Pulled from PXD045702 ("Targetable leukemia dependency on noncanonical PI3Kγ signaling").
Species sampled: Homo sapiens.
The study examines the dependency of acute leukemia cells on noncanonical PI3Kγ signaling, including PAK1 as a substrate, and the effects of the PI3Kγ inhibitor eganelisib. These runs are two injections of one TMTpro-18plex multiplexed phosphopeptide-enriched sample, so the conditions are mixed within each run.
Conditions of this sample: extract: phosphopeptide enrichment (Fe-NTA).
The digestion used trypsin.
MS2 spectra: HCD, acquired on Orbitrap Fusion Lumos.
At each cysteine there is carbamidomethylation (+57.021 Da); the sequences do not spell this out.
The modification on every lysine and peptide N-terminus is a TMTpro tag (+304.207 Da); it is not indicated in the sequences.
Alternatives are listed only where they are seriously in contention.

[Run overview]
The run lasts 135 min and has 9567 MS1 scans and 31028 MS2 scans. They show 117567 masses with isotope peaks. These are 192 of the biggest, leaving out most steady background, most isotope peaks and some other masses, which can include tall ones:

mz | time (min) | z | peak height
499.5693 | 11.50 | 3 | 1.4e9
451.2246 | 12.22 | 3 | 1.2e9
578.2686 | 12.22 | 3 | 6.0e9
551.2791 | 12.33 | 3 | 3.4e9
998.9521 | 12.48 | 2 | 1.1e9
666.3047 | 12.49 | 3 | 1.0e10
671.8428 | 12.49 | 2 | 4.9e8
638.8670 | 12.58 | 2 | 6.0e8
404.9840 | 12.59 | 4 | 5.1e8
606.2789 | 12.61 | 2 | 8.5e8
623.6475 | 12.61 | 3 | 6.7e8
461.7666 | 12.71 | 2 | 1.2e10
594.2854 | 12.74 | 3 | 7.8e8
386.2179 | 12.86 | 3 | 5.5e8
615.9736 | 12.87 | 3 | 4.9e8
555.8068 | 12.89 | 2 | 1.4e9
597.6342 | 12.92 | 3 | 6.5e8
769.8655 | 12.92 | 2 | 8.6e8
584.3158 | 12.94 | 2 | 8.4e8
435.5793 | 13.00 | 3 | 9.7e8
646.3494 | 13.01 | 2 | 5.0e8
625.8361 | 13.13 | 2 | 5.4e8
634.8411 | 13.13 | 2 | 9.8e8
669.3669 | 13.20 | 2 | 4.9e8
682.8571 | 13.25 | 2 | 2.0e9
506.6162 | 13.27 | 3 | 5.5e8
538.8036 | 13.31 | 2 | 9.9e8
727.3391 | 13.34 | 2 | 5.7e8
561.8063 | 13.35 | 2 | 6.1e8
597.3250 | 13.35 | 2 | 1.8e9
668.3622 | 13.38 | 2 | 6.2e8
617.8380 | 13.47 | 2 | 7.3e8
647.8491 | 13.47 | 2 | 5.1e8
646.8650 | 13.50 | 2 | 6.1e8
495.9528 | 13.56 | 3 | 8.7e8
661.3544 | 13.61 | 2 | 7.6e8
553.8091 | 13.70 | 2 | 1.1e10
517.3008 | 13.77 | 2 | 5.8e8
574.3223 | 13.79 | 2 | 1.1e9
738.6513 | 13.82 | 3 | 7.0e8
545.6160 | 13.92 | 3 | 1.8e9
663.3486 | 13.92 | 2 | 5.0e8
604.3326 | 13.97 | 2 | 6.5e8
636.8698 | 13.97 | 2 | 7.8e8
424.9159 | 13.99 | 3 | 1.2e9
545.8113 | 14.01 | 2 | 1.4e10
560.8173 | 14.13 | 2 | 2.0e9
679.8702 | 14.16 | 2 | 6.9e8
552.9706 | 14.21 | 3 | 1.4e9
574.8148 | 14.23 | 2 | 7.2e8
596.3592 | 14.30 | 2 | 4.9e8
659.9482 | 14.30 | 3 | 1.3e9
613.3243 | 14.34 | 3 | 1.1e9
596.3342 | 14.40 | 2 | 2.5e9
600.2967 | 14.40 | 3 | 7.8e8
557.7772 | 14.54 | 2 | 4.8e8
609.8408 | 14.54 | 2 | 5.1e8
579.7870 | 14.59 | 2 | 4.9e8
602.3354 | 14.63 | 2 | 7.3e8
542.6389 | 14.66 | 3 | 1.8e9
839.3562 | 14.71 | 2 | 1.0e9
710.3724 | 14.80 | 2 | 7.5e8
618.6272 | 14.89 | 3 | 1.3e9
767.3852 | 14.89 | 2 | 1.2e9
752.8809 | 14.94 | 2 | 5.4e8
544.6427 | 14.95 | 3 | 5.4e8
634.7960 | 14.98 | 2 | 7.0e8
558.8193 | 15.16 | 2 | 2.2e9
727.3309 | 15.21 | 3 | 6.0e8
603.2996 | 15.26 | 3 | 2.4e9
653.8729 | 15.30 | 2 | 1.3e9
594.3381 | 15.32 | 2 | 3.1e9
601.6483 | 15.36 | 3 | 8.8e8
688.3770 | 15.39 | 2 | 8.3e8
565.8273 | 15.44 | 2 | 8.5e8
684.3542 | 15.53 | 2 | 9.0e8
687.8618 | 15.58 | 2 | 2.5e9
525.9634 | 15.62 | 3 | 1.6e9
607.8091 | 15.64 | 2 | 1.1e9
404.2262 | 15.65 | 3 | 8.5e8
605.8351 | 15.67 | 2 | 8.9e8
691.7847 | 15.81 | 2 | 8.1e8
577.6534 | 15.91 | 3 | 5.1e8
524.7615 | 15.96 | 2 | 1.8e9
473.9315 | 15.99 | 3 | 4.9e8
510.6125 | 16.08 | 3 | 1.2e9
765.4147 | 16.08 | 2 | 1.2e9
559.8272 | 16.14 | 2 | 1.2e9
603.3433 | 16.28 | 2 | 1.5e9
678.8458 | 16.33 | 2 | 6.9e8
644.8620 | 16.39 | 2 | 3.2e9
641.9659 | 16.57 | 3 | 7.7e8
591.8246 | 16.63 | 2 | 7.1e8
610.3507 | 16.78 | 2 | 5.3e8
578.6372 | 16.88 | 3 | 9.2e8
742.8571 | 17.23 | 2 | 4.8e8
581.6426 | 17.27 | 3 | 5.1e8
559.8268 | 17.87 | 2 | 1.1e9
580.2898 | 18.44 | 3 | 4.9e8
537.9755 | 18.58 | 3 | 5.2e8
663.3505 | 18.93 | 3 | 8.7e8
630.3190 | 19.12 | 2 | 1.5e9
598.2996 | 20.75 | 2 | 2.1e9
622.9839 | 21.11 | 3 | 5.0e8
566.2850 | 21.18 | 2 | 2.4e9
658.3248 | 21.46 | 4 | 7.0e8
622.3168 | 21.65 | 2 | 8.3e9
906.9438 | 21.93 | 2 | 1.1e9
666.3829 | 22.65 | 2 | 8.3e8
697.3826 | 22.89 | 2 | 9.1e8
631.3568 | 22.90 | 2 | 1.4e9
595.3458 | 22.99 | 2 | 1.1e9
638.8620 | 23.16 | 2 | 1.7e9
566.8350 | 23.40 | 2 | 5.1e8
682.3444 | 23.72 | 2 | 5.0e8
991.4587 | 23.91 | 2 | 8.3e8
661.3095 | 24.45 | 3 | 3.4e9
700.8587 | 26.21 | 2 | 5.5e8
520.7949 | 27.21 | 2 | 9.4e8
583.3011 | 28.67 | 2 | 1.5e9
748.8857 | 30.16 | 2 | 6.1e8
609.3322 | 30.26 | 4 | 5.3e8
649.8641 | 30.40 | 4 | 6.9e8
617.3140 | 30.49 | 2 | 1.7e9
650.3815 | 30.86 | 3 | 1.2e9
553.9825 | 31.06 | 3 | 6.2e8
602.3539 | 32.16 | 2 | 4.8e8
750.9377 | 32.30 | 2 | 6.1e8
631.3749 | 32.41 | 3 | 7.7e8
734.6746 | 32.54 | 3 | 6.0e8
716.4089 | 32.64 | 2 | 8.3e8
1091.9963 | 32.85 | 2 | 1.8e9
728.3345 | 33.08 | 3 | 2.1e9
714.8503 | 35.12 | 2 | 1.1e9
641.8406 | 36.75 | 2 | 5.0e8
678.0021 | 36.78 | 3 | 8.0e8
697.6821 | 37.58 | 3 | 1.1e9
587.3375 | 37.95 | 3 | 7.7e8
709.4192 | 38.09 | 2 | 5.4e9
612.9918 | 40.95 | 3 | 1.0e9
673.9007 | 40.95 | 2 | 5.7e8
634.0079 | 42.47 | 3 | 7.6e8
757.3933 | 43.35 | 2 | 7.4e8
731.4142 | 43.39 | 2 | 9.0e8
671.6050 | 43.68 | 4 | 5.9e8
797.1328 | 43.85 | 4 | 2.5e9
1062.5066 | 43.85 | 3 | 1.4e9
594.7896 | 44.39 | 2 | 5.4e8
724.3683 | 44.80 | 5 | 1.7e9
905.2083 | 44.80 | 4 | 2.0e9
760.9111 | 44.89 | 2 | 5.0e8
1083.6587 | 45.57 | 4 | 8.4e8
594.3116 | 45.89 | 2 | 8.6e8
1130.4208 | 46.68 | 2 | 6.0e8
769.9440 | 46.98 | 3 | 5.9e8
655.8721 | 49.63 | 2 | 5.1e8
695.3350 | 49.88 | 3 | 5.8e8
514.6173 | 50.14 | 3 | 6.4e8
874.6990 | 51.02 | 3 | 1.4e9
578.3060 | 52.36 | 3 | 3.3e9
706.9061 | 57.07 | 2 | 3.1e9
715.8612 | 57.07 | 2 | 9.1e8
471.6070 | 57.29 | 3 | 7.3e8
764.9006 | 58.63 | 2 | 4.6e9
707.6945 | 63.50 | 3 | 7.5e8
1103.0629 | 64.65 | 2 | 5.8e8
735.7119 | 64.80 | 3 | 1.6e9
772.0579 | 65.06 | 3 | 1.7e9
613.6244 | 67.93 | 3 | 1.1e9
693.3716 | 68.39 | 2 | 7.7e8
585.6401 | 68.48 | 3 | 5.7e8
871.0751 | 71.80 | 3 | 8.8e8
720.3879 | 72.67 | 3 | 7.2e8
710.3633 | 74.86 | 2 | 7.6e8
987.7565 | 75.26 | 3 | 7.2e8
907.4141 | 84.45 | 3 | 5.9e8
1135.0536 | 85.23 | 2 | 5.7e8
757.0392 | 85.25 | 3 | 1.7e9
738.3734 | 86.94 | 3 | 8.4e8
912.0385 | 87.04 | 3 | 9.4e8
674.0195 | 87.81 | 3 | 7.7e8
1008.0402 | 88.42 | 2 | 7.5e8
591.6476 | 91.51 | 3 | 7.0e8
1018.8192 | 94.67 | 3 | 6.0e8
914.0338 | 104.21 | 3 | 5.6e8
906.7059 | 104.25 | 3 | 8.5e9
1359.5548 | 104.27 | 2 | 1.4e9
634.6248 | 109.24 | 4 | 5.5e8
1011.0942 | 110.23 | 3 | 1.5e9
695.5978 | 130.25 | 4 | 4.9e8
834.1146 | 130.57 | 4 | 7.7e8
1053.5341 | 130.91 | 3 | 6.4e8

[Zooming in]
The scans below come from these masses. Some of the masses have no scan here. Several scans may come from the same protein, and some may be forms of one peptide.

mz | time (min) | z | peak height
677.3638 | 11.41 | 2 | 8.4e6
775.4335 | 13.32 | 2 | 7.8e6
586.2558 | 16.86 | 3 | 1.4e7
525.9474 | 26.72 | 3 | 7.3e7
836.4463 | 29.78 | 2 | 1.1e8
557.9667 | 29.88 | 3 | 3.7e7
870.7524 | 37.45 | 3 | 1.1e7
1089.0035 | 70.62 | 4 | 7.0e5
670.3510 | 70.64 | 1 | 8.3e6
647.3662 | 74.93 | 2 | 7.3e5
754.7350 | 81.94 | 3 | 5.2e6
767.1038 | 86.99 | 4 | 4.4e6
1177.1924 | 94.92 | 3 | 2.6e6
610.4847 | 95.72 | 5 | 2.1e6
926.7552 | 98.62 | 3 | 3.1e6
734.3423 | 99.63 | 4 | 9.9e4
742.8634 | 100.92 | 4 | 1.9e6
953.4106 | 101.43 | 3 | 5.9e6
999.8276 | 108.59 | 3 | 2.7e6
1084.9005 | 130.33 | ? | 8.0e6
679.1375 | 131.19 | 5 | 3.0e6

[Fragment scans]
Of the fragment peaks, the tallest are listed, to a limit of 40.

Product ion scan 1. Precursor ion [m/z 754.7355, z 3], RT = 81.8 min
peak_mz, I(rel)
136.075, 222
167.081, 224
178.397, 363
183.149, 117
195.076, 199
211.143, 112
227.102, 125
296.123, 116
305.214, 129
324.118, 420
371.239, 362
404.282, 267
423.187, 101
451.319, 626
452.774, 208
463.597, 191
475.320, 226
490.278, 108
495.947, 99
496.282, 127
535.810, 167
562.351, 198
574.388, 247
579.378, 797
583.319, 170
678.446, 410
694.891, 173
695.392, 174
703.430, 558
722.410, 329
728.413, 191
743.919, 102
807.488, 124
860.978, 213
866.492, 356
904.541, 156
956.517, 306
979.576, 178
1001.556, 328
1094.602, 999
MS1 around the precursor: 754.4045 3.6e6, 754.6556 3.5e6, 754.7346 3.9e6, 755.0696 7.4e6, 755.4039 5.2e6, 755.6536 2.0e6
Candidate sequences:
  VAVEYLDPS[+79.9663]PEVQK, probability 0.99
Protein: Mitotic checkpoint protein BUB3 (BUB3, O43684)
Peak labels:
| m/z | ion |
|---|---|
| 136.075 | Y immonium |
| 227.102 | internal PE |
| 305.214 | whole tag |
| 404.282 | b1 |
| 451.319 | y1 |
| 452.774 | y5 2+ |
| 475.320 | b2 |
| 535.810 | y7-H3PO4 2+ |
| 562.351 | y2-NH3 |
| 574.388 | b3 |
| 579.378 | y2 |
| 678.446 | y3 |
| 703.430 | b4 |
| 807.488 | y4 |
| 866.492 | b5 |
| 904.541 | y5 |
| 979.576 | b6 |
| 1094.602 | b7 |

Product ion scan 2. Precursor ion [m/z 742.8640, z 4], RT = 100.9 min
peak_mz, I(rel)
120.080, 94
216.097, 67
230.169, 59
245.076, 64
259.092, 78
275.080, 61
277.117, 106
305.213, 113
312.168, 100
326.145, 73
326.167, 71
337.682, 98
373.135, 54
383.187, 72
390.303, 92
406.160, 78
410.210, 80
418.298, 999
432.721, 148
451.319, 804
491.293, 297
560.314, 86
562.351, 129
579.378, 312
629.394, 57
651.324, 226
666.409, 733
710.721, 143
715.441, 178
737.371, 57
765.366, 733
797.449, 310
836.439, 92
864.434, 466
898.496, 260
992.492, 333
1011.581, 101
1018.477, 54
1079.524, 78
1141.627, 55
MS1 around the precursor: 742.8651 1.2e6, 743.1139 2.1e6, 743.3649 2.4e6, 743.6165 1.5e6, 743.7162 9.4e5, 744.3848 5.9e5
Candidate sequences:
  WCNVQSTQDEFEELTMSQK, probability 0.99
Protein: Deoxycytidine kinase (DCK, P27707)
Peak labels:
| m/z | ion |
|---|---|
| 120.080 | F immonium |
| 216.097 | internal QS |
| 245.076 | internal DE |
| 259.092 | internal EE |
| 275.080 | internal CN |
| 277.117 | internal EF |
| 305.213 | whole tag |
| 373.135 | internal QDE |
| 406.160 | internal EFE |
| 451.319 | y1 |
| 491.293 | b1 |
| 562.351 | y2-NH3 |
| 579.378 | y2 |
| 651.324 | b2 |
| 666.409 | y3 |
| 737.371 | a3 |
| 765.366 | b3 |
| 797.449 | y4 |
| 836.439 | a4 |
| 864.434 | b4 |
| 898.496 | y5 |
| 992.492 | b5 |
| 1011.581 | y6 |
| 1079.524 | b6 |

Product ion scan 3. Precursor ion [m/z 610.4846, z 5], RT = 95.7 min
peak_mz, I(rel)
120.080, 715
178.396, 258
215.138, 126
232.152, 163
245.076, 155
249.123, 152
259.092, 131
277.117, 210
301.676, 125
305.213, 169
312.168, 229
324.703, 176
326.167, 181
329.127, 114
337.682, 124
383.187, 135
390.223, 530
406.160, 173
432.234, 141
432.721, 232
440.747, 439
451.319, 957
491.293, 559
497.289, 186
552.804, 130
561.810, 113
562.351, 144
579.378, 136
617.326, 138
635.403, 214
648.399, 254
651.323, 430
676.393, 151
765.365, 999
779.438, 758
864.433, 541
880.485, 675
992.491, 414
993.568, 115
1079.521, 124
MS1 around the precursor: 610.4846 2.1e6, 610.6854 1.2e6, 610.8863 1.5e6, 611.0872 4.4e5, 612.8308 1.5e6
Against scan 2, the neutral mass is about 79.96 Da heavier. Recurring here: scan 2's b1, b2, b3, b4, b5, b6, y1 and y2.
Candidate sequences:
  WCNVQSTQDEFEELTMS[+79.9663]QK, probability 0.99
Protein: Deoxycytidine kinase (DCK, P27707)
Peak labels:
| m/z | ion |
|---|---|
| 120.080 | F immonium |
| 215.138 | internal LT |
| 245.076 | internal DE |
| 249.123 | internal EF-CO |
| 259.092 | internal EE |
| 277.117 | internal EF |
| 305.213 | whole tag |
| 324.703 | y3-H3PO4 2+ |
| 390.223 | y4-H3PO4 2+ |
| 406.160 | internal EFE |
| 440.747 | y5-H3PO4 2+ |
| 451.319 | y1 |
| 491.293 | b1 |
| 497.289 | y6-H3PO4 2+ |
| 561.810 | y7-H3PO4 2+ |
| 562.351 | y2-NH3 |
| 579.378 | y2 |
| 648.399 | y3-H3PO4 |
| 651.323 | b2 |
| 765.365 | b3 |
| 779.438 | y4-H3PO4 |
| 864.433 | b4 |
| 880.485 | y5-H3PO4 |
| 992.491 | b5 |
| 993.568 | y6-H3PO4 |
| 1079.521 | b6 |

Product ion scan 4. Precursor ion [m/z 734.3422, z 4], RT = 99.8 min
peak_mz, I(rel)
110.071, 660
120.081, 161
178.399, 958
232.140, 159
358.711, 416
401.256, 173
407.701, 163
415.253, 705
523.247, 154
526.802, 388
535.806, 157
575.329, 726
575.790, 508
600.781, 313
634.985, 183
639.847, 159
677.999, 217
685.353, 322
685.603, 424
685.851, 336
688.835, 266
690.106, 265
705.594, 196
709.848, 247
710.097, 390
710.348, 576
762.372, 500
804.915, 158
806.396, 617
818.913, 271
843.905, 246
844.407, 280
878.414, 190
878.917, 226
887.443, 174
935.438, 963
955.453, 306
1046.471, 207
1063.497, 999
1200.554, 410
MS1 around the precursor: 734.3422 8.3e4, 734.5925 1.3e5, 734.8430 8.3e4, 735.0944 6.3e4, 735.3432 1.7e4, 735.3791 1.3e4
Candidate sequences:
  WRS[+79.9663]LPGS[+79.9663]PEFLHQEACPFVGR, probability 0.99
Protein: Dual specificity testis-specific protein kinase 2 (TESK2, Q96S53)
Peak labels:
| m/z | ion |
|---|---|
| 110.071 | H immonium |
| 120.081 | F immonium |
| 232.140 | y2 |
| 358.711 | b3-H3PO4 2+ |
| 407.701 | b3 2+ |
| 415.253 | b4-H3PO4 2+ |
| 523.247 | y9-H2O 2+ |
| 575.329 | y5 |
| 575.790 | b7-H3PO4 2+ |
| 600.781 | y10 2+ |
| 688.835 | b9-H3PO4 2+ |
| 709.848 | p-H3PO4 4+ |
| 710.097 | p-H3PO4 4+ isotope |
| 710.348 | p-H3PO4 4+ 2nd isotope |
| 762.372 | b10-H3PO4 2+ |
| 806.396 | y7 |
| 818.913 | b11-H3PO4 2+ |
| 843.905 | y14 2+ |
| 844.407 | y14 2+ isotope |
| 878.414 | y15-H3PO4 2+ |
| 878.917 | y15-H3PO4 2+ isotope |
| 887.443 | b12-H3PO4 2+ |
| 935.438 | y8 |
| 955.453 | y17-H3PO4 2+ |
| 1046.471 | y9-NH3 |
| 1063.497 | y9 |
| 1200.554 | y10 |

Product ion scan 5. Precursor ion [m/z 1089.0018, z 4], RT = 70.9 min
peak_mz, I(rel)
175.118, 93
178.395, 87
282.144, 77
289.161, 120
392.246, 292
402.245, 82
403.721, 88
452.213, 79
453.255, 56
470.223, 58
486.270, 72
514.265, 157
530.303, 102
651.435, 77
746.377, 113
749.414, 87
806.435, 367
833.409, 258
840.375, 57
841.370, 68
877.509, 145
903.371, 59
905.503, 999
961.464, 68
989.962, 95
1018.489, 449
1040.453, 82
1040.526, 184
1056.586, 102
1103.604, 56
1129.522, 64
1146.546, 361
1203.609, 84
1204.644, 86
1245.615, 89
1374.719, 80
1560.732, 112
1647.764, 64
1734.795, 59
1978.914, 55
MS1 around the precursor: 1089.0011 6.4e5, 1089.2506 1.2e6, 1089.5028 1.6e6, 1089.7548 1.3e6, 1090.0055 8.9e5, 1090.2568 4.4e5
Candidate sequences:
  SPPYGVPTTST[+79.9663]PYEGPTEEPFSSGGGGSVQGQSSEQLNR, probability 0.50
  SPPYGVPTTS[+79.9663]TPYEGPTEEPFSSGGGGSVQGQSSEQLNR, probability 0.35
  SPPYGVPTTSTPYEGPT[+79.9663]EEPFSSGGGGSVQGQSSEQLNR, probability 0.05
The doubt is over which residue is modified.
Protein: Mitochondrial outer membrane protein SLC25A46 (SLC25A46, Q96AG3)
Peak labels (best match):
| m/z | ion |
|---|---|
| 175.118 | y1 |
| 289.161 | y2 |
| 392.246 | b1 |
| 402.245 | y3 |
| 514.265 | internal PPYGV |
| 530.303 | y4 |
| 746.377 | y6 |
| 749.414 | b4 |
| 806.435 | b5 |
| 833.409 | y7 |
| 877.509 | a6 |
| 905.503 | b6 |
| 961.464 | y8 |
| 989.962 | y20 2+ |
| 1018.489 | y9 |
| 1103.604 | b8 |
| 1129.522 | y10-NH3 |
| 1146.546 | y10 |
| 1204.644 | b9 |
| 1245.615 | y11 |
| 1374.719 | b11-H3PO4 |
| 1560.732 | y16 |
| 1647.764 | y17 |
| 1734.795 | y18 |
| 1978.914 | y20 |

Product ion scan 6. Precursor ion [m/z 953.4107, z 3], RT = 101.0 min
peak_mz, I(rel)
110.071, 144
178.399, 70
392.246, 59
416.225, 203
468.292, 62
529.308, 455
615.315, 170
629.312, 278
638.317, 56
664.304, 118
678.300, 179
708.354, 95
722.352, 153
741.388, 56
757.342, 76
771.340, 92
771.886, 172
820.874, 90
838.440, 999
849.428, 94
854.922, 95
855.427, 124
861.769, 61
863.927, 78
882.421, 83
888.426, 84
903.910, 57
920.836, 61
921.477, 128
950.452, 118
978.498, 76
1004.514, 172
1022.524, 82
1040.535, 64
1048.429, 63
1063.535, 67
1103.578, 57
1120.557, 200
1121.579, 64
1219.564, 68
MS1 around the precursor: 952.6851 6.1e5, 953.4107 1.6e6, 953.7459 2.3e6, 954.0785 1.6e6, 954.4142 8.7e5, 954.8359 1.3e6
Candidate sequences:
  SFS[+79.9663]TGS[+79.9663]DLGHWVTT[+79.9663]PPDIPGSR, probability 0.55
  SFS[+79.9663]T[+79.9663]GSDLGHWVTT[+79.9663]PPDIPGSR, probability 0.15
  SFST[+79.9663]GS[+79.9663]DLGHWVTT[+79.9663]PPDIPGSR, probability 0.10
  S[+79.9663]FSTGS[+79.9663]DLGHWVTT[+79.9663]PPDIPGSR, probability 0.05
The doubt is over which residue is modified.
Protein: Mitochondrial outer membrane protein SLC25A46 (SLC25A46, Q96AG3)
Peak labels (best match):
| m/z | ion |
|---|---|
| 110.071 | H immonium |
| 392.246 | b1 |
| 416.225 | y4 |
| 529.308 | y5 |
| 678.300 | b10-H3PO4 2+ |
| 741.388 | y7 |
| 771.340 | b11-H3PO4 2+ |
| 820.874 | b12-H3PO4 2+ |
| 838.440 | y8 |
| 921.477 | y9-H3PO4 |
| 1022.524 | y10-H3PO4 |
| 1048.429 | b7-H3PO4 |
| 1219.564 | y11 |

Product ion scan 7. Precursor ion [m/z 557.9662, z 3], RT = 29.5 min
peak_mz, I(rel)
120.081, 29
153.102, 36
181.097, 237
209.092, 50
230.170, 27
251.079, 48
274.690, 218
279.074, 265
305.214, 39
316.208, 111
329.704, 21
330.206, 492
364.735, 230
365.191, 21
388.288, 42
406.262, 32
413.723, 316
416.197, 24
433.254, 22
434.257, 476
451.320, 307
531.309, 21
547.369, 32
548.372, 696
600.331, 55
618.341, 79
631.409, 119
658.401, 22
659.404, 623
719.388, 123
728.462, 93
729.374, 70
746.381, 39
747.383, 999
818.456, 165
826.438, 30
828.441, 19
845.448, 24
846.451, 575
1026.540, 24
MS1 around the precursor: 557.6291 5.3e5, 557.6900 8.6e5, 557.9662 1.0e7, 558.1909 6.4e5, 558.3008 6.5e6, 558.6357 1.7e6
Candidate sequences:
  EPSEVPT[+79.9663]PK, probability 0.99
Protein: High mobility group protein HMG-I/HMG-Y (HMGA1, P17096)
Peak labels:
| m/z | ion |
|---|---|
| 251.079 | internal PT[+79.9663]-CO |
| 274.690 | y2 2+ |
| 279.074 | internal PT[+79.9663] |
| 305.214 | whole tag |
| 316.208 | y3-H3PO4 2+ |
| 364.735 | y4-H3PO4 2+ |
| 406.262 | a1 |
| 413.723 | y4 2+ |
| 434.257 | b1 |
| 451.320 | y1 |
| 531.309 | b2 |
| 548.372 | y2 |
| 600.331 | b3-H2O |
| 618.341 | b3 |
| 631.409 | y3-H3PO4 |
| 719.388 | a4 |
| 728.462 | y4-H3PO4 |
| 747.383 | b4 |
| 818.456 | a5 |
| 826.438 | y4 |
| 828.441 | b5-H2O |
| 846.451 | b5 |
| 1026.540 | b7-H3PO4 |

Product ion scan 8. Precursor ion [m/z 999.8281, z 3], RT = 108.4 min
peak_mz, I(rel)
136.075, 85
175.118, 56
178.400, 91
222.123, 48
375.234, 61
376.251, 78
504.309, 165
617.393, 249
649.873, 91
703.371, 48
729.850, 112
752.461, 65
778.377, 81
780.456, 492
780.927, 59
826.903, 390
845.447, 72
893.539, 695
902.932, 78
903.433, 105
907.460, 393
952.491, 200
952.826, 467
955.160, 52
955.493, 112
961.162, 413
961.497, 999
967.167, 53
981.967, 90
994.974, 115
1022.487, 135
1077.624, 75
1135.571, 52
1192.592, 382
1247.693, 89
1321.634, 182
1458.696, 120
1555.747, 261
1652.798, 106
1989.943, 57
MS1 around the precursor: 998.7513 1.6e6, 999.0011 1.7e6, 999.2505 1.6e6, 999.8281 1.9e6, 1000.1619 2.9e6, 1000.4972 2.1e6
Candidate sequences:
  AQLYLPSTS[+79.9663]PPHEGLDGFAQELSR, probability 0.90
  AQLYLPST[+79.9663]SPPHEGLDGFAQELSR, probability 0.05
The doubt is over which residue is modified.
Protein: Centrobin (CNTROB, Q8N137)
Peak labels (best match):
| m/z | ion |
|---|---|
| 136.075 | Y immonium |
| 175.118 | y1 |
| 375.234 | y3 |
| 376.251 | b1 |
| 504.309 | b2 |
| 617.393 | b3 |
| 703.371 | y6 |
| 729.850 | y13 2+ |
| 752.461 | a4 |
| 778.377 | y14 2+ |
| 780.456 | b4 |
| 826.903 | y15 2+ |
| 893.539 | b5 |
| 903.433 | b13 2+ |
| 907.460 | y8 |
| 967.167 | p-H3PO4 3+ |
| 1022.487 | y9 |
| 1077.624 | b7 |
| 1135.571 | y10 |
| 1192.592 | y11 |
| 1247.693 | b9-H3PO4 |
| 1321.634 | y12 |
| 1458.696 | y13 |
| 1555.747 | y14 |
| 1652.798 | y15 |

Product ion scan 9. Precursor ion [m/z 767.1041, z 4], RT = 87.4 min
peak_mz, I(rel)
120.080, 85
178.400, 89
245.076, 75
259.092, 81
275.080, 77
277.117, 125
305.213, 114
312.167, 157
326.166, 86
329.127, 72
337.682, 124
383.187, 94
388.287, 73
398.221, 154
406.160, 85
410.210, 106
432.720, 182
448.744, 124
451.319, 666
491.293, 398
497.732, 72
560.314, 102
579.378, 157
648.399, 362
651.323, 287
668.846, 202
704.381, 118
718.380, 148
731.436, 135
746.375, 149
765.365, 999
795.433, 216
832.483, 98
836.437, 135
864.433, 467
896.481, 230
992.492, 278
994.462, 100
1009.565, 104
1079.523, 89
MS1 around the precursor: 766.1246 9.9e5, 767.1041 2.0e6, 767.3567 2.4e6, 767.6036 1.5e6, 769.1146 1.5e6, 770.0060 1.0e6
Candidate sequences:
  WCNVQSTQDEFEELTM[+15.9949]S[+79.9663]QK selected as M+1, probability 0.99
Protein: Deoxycytidine kinase (DCK, P27707)
Peak labels:
| m/z | ion |
|---|---|
| 120.080 | F immonium |
| 245.076 | internal DE |
| 259.092 | internal EE |
| 275.080 | internal CN |
| 277.117 | internal EF |
| 305.213 | whole tag |
| 398.221 | y4-H3PO4 2+ |
| 406.160 | internal EFE |
| 448.744 | y5-H3PO4 2+ |
| 451.319 | y1 |
| 491.293 | b1 |
| 497.732 | y5 2+ |
| 579.378 | y2 |
| 648.399 | y3-H3PO4 |
| 651.323 | b2 |
| 746.375 | y3 |
| 765.365 | b3 |
| 795.433 | y4-H3PO4 |
| 836.437 | a4 |
| 864.433 | b4 |
| 896.481 | y5-H3PO4 |
| 992.492 | b5 |
| 994.462 | y5 |
| 1009.565 | y6-H3PO4 |
| 1079.523 | b6 |

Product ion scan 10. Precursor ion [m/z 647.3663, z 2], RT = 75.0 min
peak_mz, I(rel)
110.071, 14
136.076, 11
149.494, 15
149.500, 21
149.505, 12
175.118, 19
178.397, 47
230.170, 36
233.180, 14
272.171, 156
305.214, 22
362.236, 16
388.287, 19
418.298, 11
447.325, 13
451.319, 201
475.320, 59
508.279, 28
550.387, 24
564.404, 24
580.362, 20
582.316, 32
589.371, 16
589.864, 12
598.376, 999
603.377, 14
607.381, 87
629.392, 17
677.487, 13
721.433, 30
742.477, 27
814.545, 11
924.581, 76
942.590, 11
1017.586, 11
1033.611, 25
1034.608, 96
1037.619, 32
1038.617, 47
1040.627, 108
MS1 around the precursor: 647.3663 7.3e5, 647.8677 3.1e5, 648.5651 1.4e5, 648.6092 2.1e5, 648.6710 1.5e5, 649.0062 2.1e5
Candidate sequences:
  GLPGLLS[+79.9663]PR, probability 0.99
Protein: BLOC-2 complex member HPS6 (HPS6, Q86YV9)
Peak labels:
| m/z | ion |
|---|---|
| 175.118 | y1 |
| 272.171 | y2 |
| 305.214 | whole tag |
| 362.236 | b1 |
| 447.325 | a2 |
| 475.320 | b2 |
| 598.376 | p-H3PO4 2+ |
| 629.392 | b4 |
| 721.433 | y7-H3PO4 |
| 742.477 | b5 |
| 924.581 | b7-H3PO4 |

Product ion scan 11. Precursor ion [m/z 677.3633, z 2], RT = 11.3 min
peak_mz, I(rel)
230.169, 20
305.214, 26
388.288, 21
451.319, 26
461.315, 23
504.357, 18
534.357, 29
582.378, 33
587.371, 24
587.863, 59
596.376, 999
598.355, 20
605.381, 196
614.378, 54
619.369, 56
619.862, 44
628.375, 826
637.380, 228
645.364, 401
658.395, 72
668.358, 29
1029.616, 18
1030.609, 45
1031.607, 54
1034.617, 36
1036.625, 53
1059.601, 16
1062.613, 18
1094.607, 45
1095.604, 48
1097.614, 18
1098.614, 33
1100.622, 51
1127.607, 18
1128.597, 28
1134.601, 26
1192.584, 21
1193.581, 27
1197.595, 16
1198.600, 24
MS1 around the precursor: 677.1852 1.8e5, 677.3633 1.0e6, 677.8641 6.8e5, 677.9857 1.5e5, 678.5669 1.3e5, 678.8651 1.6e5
Candidate sequences: unknown

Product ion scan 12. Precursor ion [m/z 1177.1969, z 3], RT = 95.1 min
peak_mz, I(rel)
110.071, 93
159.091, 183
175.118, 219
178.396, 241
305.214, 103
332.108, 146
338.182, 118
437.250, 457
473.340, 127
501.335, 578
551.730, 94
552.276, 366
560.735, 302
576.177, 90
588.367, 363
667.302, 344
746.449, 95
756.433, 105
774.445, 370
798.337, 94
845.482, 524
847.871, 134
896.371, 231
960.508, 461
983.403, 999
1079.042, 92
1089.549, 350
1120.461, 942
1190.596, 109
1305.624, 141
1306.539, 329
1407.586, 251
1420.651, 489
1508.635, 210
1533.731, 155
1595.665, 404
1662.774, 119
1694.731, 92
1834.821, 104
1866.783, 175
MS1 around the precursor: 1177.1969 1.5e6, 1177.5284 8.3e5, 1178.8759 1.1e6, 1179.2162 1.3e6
Candidate sequences: none found

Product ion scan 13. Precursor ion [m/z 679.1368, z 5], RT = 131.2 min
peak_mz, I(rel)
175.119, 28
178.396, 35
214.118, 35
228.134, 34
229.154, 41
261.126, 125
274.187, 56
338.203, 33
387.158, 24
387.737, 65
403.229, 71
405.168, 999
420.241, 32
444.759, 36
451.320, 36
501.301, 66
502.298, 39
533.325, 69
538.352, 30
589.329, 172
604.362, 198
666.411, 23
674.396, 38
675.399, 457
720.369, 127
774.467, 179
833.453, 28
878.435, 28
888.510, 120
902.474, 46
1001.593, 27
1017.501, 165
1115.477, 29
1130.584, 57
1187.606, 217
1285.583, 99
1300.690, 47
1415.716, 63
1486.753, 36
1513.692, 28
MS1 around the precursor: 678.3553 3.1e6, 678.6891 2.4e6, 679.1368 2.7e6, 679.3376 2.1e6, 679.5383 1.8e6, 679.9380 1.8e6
Candidate sequences: unknown

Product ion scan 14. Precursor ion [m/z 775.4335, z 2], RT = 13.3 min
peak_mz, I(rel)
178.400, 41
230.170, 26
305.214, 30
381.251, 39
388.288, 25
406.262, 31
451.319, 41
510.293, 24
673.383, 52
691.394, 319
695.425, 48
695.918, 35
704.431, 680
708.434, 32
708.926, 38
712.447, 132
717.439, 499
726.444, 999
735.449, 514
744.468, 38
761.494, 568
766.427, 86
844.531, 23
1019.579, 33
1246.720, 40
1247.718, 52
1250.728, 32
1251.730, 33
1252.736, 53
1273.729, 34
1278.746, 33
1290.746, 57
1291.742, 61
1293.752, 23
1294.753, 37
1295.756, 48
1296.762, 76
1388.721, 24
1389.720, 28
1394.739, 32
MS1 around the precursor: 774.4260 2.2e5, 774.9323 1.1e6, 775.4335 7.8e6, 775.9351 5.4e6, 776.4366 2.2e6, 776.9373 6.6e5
Candidate sequences:
  TTTT[+79.9663]PGRK, probability 0.75
  TT[+79.9663]TTPGRK, probability 0.15
  TTT[+79.9663]TPGRK, probability 0.05
The doubt is over which residue is modified.
Protein: High mobility group protein HMG-I/HMG-Y (HMGA1, P17096)
Peak labels (best match):
| m/z | ion |
|---|---|
| 305.214 | whole tag |
| 381.251 | y4 2+ |
| 406.262 | b1 |
| 451.319 | y1 |
| 691.394 | b4-H3PO4 |
| 726.444 | p-H3PO4 2+ |
| 744.468 | y4-NH3 |
| 761.494 | y4 |
| 766.427 | p-H2O 2+ |
| 844.531 | y5-H3PO4 |

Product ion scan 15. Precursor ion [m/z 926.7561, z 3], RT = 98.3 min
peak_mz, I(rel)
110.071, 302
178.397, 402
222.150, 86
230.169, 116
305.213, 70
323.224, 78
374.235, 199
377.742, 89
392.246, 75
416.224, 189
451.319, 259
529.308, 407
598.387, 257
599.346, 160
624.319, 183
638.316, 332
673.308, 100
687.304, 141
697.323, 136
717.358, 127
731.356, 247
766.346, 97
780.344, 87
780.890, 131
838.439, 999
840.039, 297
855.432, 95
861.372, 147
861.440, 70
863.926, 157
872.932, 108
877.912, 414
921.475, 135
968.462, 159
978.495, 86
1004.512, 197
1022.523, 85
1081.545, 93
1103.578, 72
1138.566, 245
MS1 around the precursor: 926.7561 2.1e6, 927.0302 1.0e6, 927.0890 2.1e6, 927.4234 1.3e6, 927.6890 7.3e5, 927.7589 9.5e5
Candidate sequences:
  SFS[+79.9663]TGSDLGHWVTT[+79.9663]PPDIPGSR, probability 0.40
  S[+79.9663]FSTGSDLGHWVTT[+79.9663]PPDIPGSR, probability 0.25
  SFSTGS[+79.9663]DLGHWVTT[+79.9663]PPDIPGSR, probability 0.20
  SFST[+79.9663]GSDLGHWVTT[+79.9663]PPDIPGSR, probability 0.10
The doubt is over which residue is modified.
Protein: Mitochondrial outer membrane protein SLC25A46 (SLC25A46, Q96AG3)
Peak labels (best match):
| m/z | ion |
|---|---|
| 110.071 | H immonium |
| 305.213 | whole tag |
| 392.246 | b1 |
| 416.224 | y4 |
| 529.308 | y5 |
| 638.316 | b10-H3PO4 2+ |
| 687.304 | b10 2+ |
| 731.356 | b11-H3PO4 2+ |
| 780.344 | b11 2+ |
| 780.890 | b12-H3PO4 2+ |
| 838.439 | y8 |
| 921.475 | y9-H3PO4 |
| 968.462 | b7-H3PO4 |
| 1022.523 | y10-H3PO4 |
| 1081.545 | b8-H3PO4 |
| 1138.566 | b9-H3PO4 |

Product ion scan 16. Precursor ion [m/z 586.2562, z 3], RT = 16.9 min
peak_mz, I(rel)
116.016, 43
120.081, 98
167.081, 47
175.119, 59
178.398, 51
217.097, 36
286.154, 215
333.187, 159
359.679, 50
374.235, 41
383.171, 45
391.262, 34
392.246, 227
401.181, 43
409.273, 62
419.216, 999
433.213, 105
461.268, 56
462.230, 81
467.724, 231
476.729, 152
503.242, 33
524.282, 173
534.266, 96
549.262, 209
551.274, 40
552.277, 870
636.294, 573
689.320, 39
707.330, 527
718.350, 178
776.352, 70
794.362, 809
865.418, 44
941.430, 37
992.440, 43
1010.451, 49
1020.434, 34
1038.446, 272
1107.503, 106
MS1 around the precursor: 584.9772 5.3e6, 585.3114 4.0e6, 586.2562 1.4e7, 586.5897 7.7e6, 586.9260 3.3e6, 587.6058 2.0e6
Candidate sequences:
  SCPS[+79.9663]FSASSEGTR, probability 0.99
Protein: Deoxycytidine kinase (DCK, P27707)
Peak labels:
| m/z | ion |
|---|---|
| 120.081 | F immonium |
| 175.119 | y1 |
| 333.187 | y3 |
| 392.246 | b1 |
| 462.230 | y4 |
| 524.282 | a2 |
| 534.266 | b2-H2O |
| 549.262 | y5 |
| 552.277 | b2 |
| 636.294 | y6 |
| 689.320 | y7-H2O |
| 707.330 | y7 |
| 718.350 | b4-H3PO4 |
| 776.352 | y8-H2O |
| 794.362 | y8 |
| 865.418 | b5-H3PO4 |
| 941.430 | y9 |
| 1010.451 | y10-H3PO4 |
| 1107.503 | y11-H3PO4 |

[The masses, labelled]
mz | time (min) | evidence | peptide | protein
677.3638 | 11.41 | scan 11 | unassigned | -
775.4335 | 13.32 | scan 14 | TTTT[+79.9663]PGRK (site uncertain) | HMGA1
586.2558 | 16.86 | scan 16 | SCPS[+79.9663]FSASSEGTR | DCK
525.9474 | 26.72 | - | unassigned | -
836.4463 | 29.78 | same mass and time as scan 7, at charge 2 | EPSEVPT[+79.9663]PK | HMGA1
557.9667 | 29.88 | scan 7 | EPSEVPT[+79.9663]PK | HMGA1
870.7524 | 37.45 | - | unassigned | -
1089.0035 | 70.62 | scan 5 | SPPYGVPTTST[+79.9663]PYEGPTEEPFSSGGGGSVQGQSSEQLNR (site uncertain) | SLC25A46
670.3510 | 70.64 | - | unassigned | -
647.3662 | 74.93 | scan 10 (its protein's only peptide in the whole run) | GLPGLLS[+79.9663]PR | HPS6 (rests on one peptide)
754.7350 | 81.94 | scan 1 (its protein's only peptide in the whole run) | VAVEYLDPS[+79.9663]PEVQK | BUB3 (rests on one peptide)
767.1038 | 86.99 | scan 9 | WCNVQSTQDEFEELTM[+15.9949]S[+79.9663]QK selected as M+1 | DCK
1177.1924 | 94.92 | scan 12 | unassigned | -
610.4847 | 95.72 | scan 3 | WCNVQSTQDEFEELTMS[+79.9663]QK | DCK
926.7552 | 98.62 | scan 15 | SFS[+79.9663]TGSDLGHWVTT[+79.9663]PPDIPGSR (site uncertain) | SLC25A46
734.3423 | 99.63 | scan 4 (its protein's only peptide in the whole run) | WRS[+79.9663]LPGS[+79.9663]PEFLHQEACPFVGR | TESK2 (rests on one peptide)
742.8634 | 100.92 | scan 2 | WCNVQSTQDEFEELTMSQK | DCK
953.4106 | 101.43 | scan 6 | SFS[+79.9663]TGS[+79.9663]DLGHWVTT[+79.9663]PPDIPGSR (site uncertain) | SLC25A46
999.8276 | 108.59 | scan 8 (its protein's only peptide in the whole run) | AQLYLPSTS[+79.9663]PPHEGLDGFAQELSR (site uncertain) | CNTROB (rests on one peptide)
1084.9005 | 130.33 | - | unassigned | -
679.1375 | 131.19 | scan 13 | unassigned | -

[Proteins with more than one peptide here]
- Scans 2, 3, 9 and 16: 2 peptides of Deoxycytidine kinase (DCK, P27707). These scans cover residues 8-20 and 58-76 of its 260 residues.
- Scans 5, 6 and 15: 2 peptides of Mitochondrial outer membrane protein SLC25A46 (SLC25A46, Q96AG3). These scans cover residues 32-53 and 61-99 of its 418 residues.
- Scans 7 and 14: 2 peptides of High mobility group protein HMG-I/HMG-Y (HMGA1, P17096). These scans cover residues 47-55 and 75-82 of its 107 residues.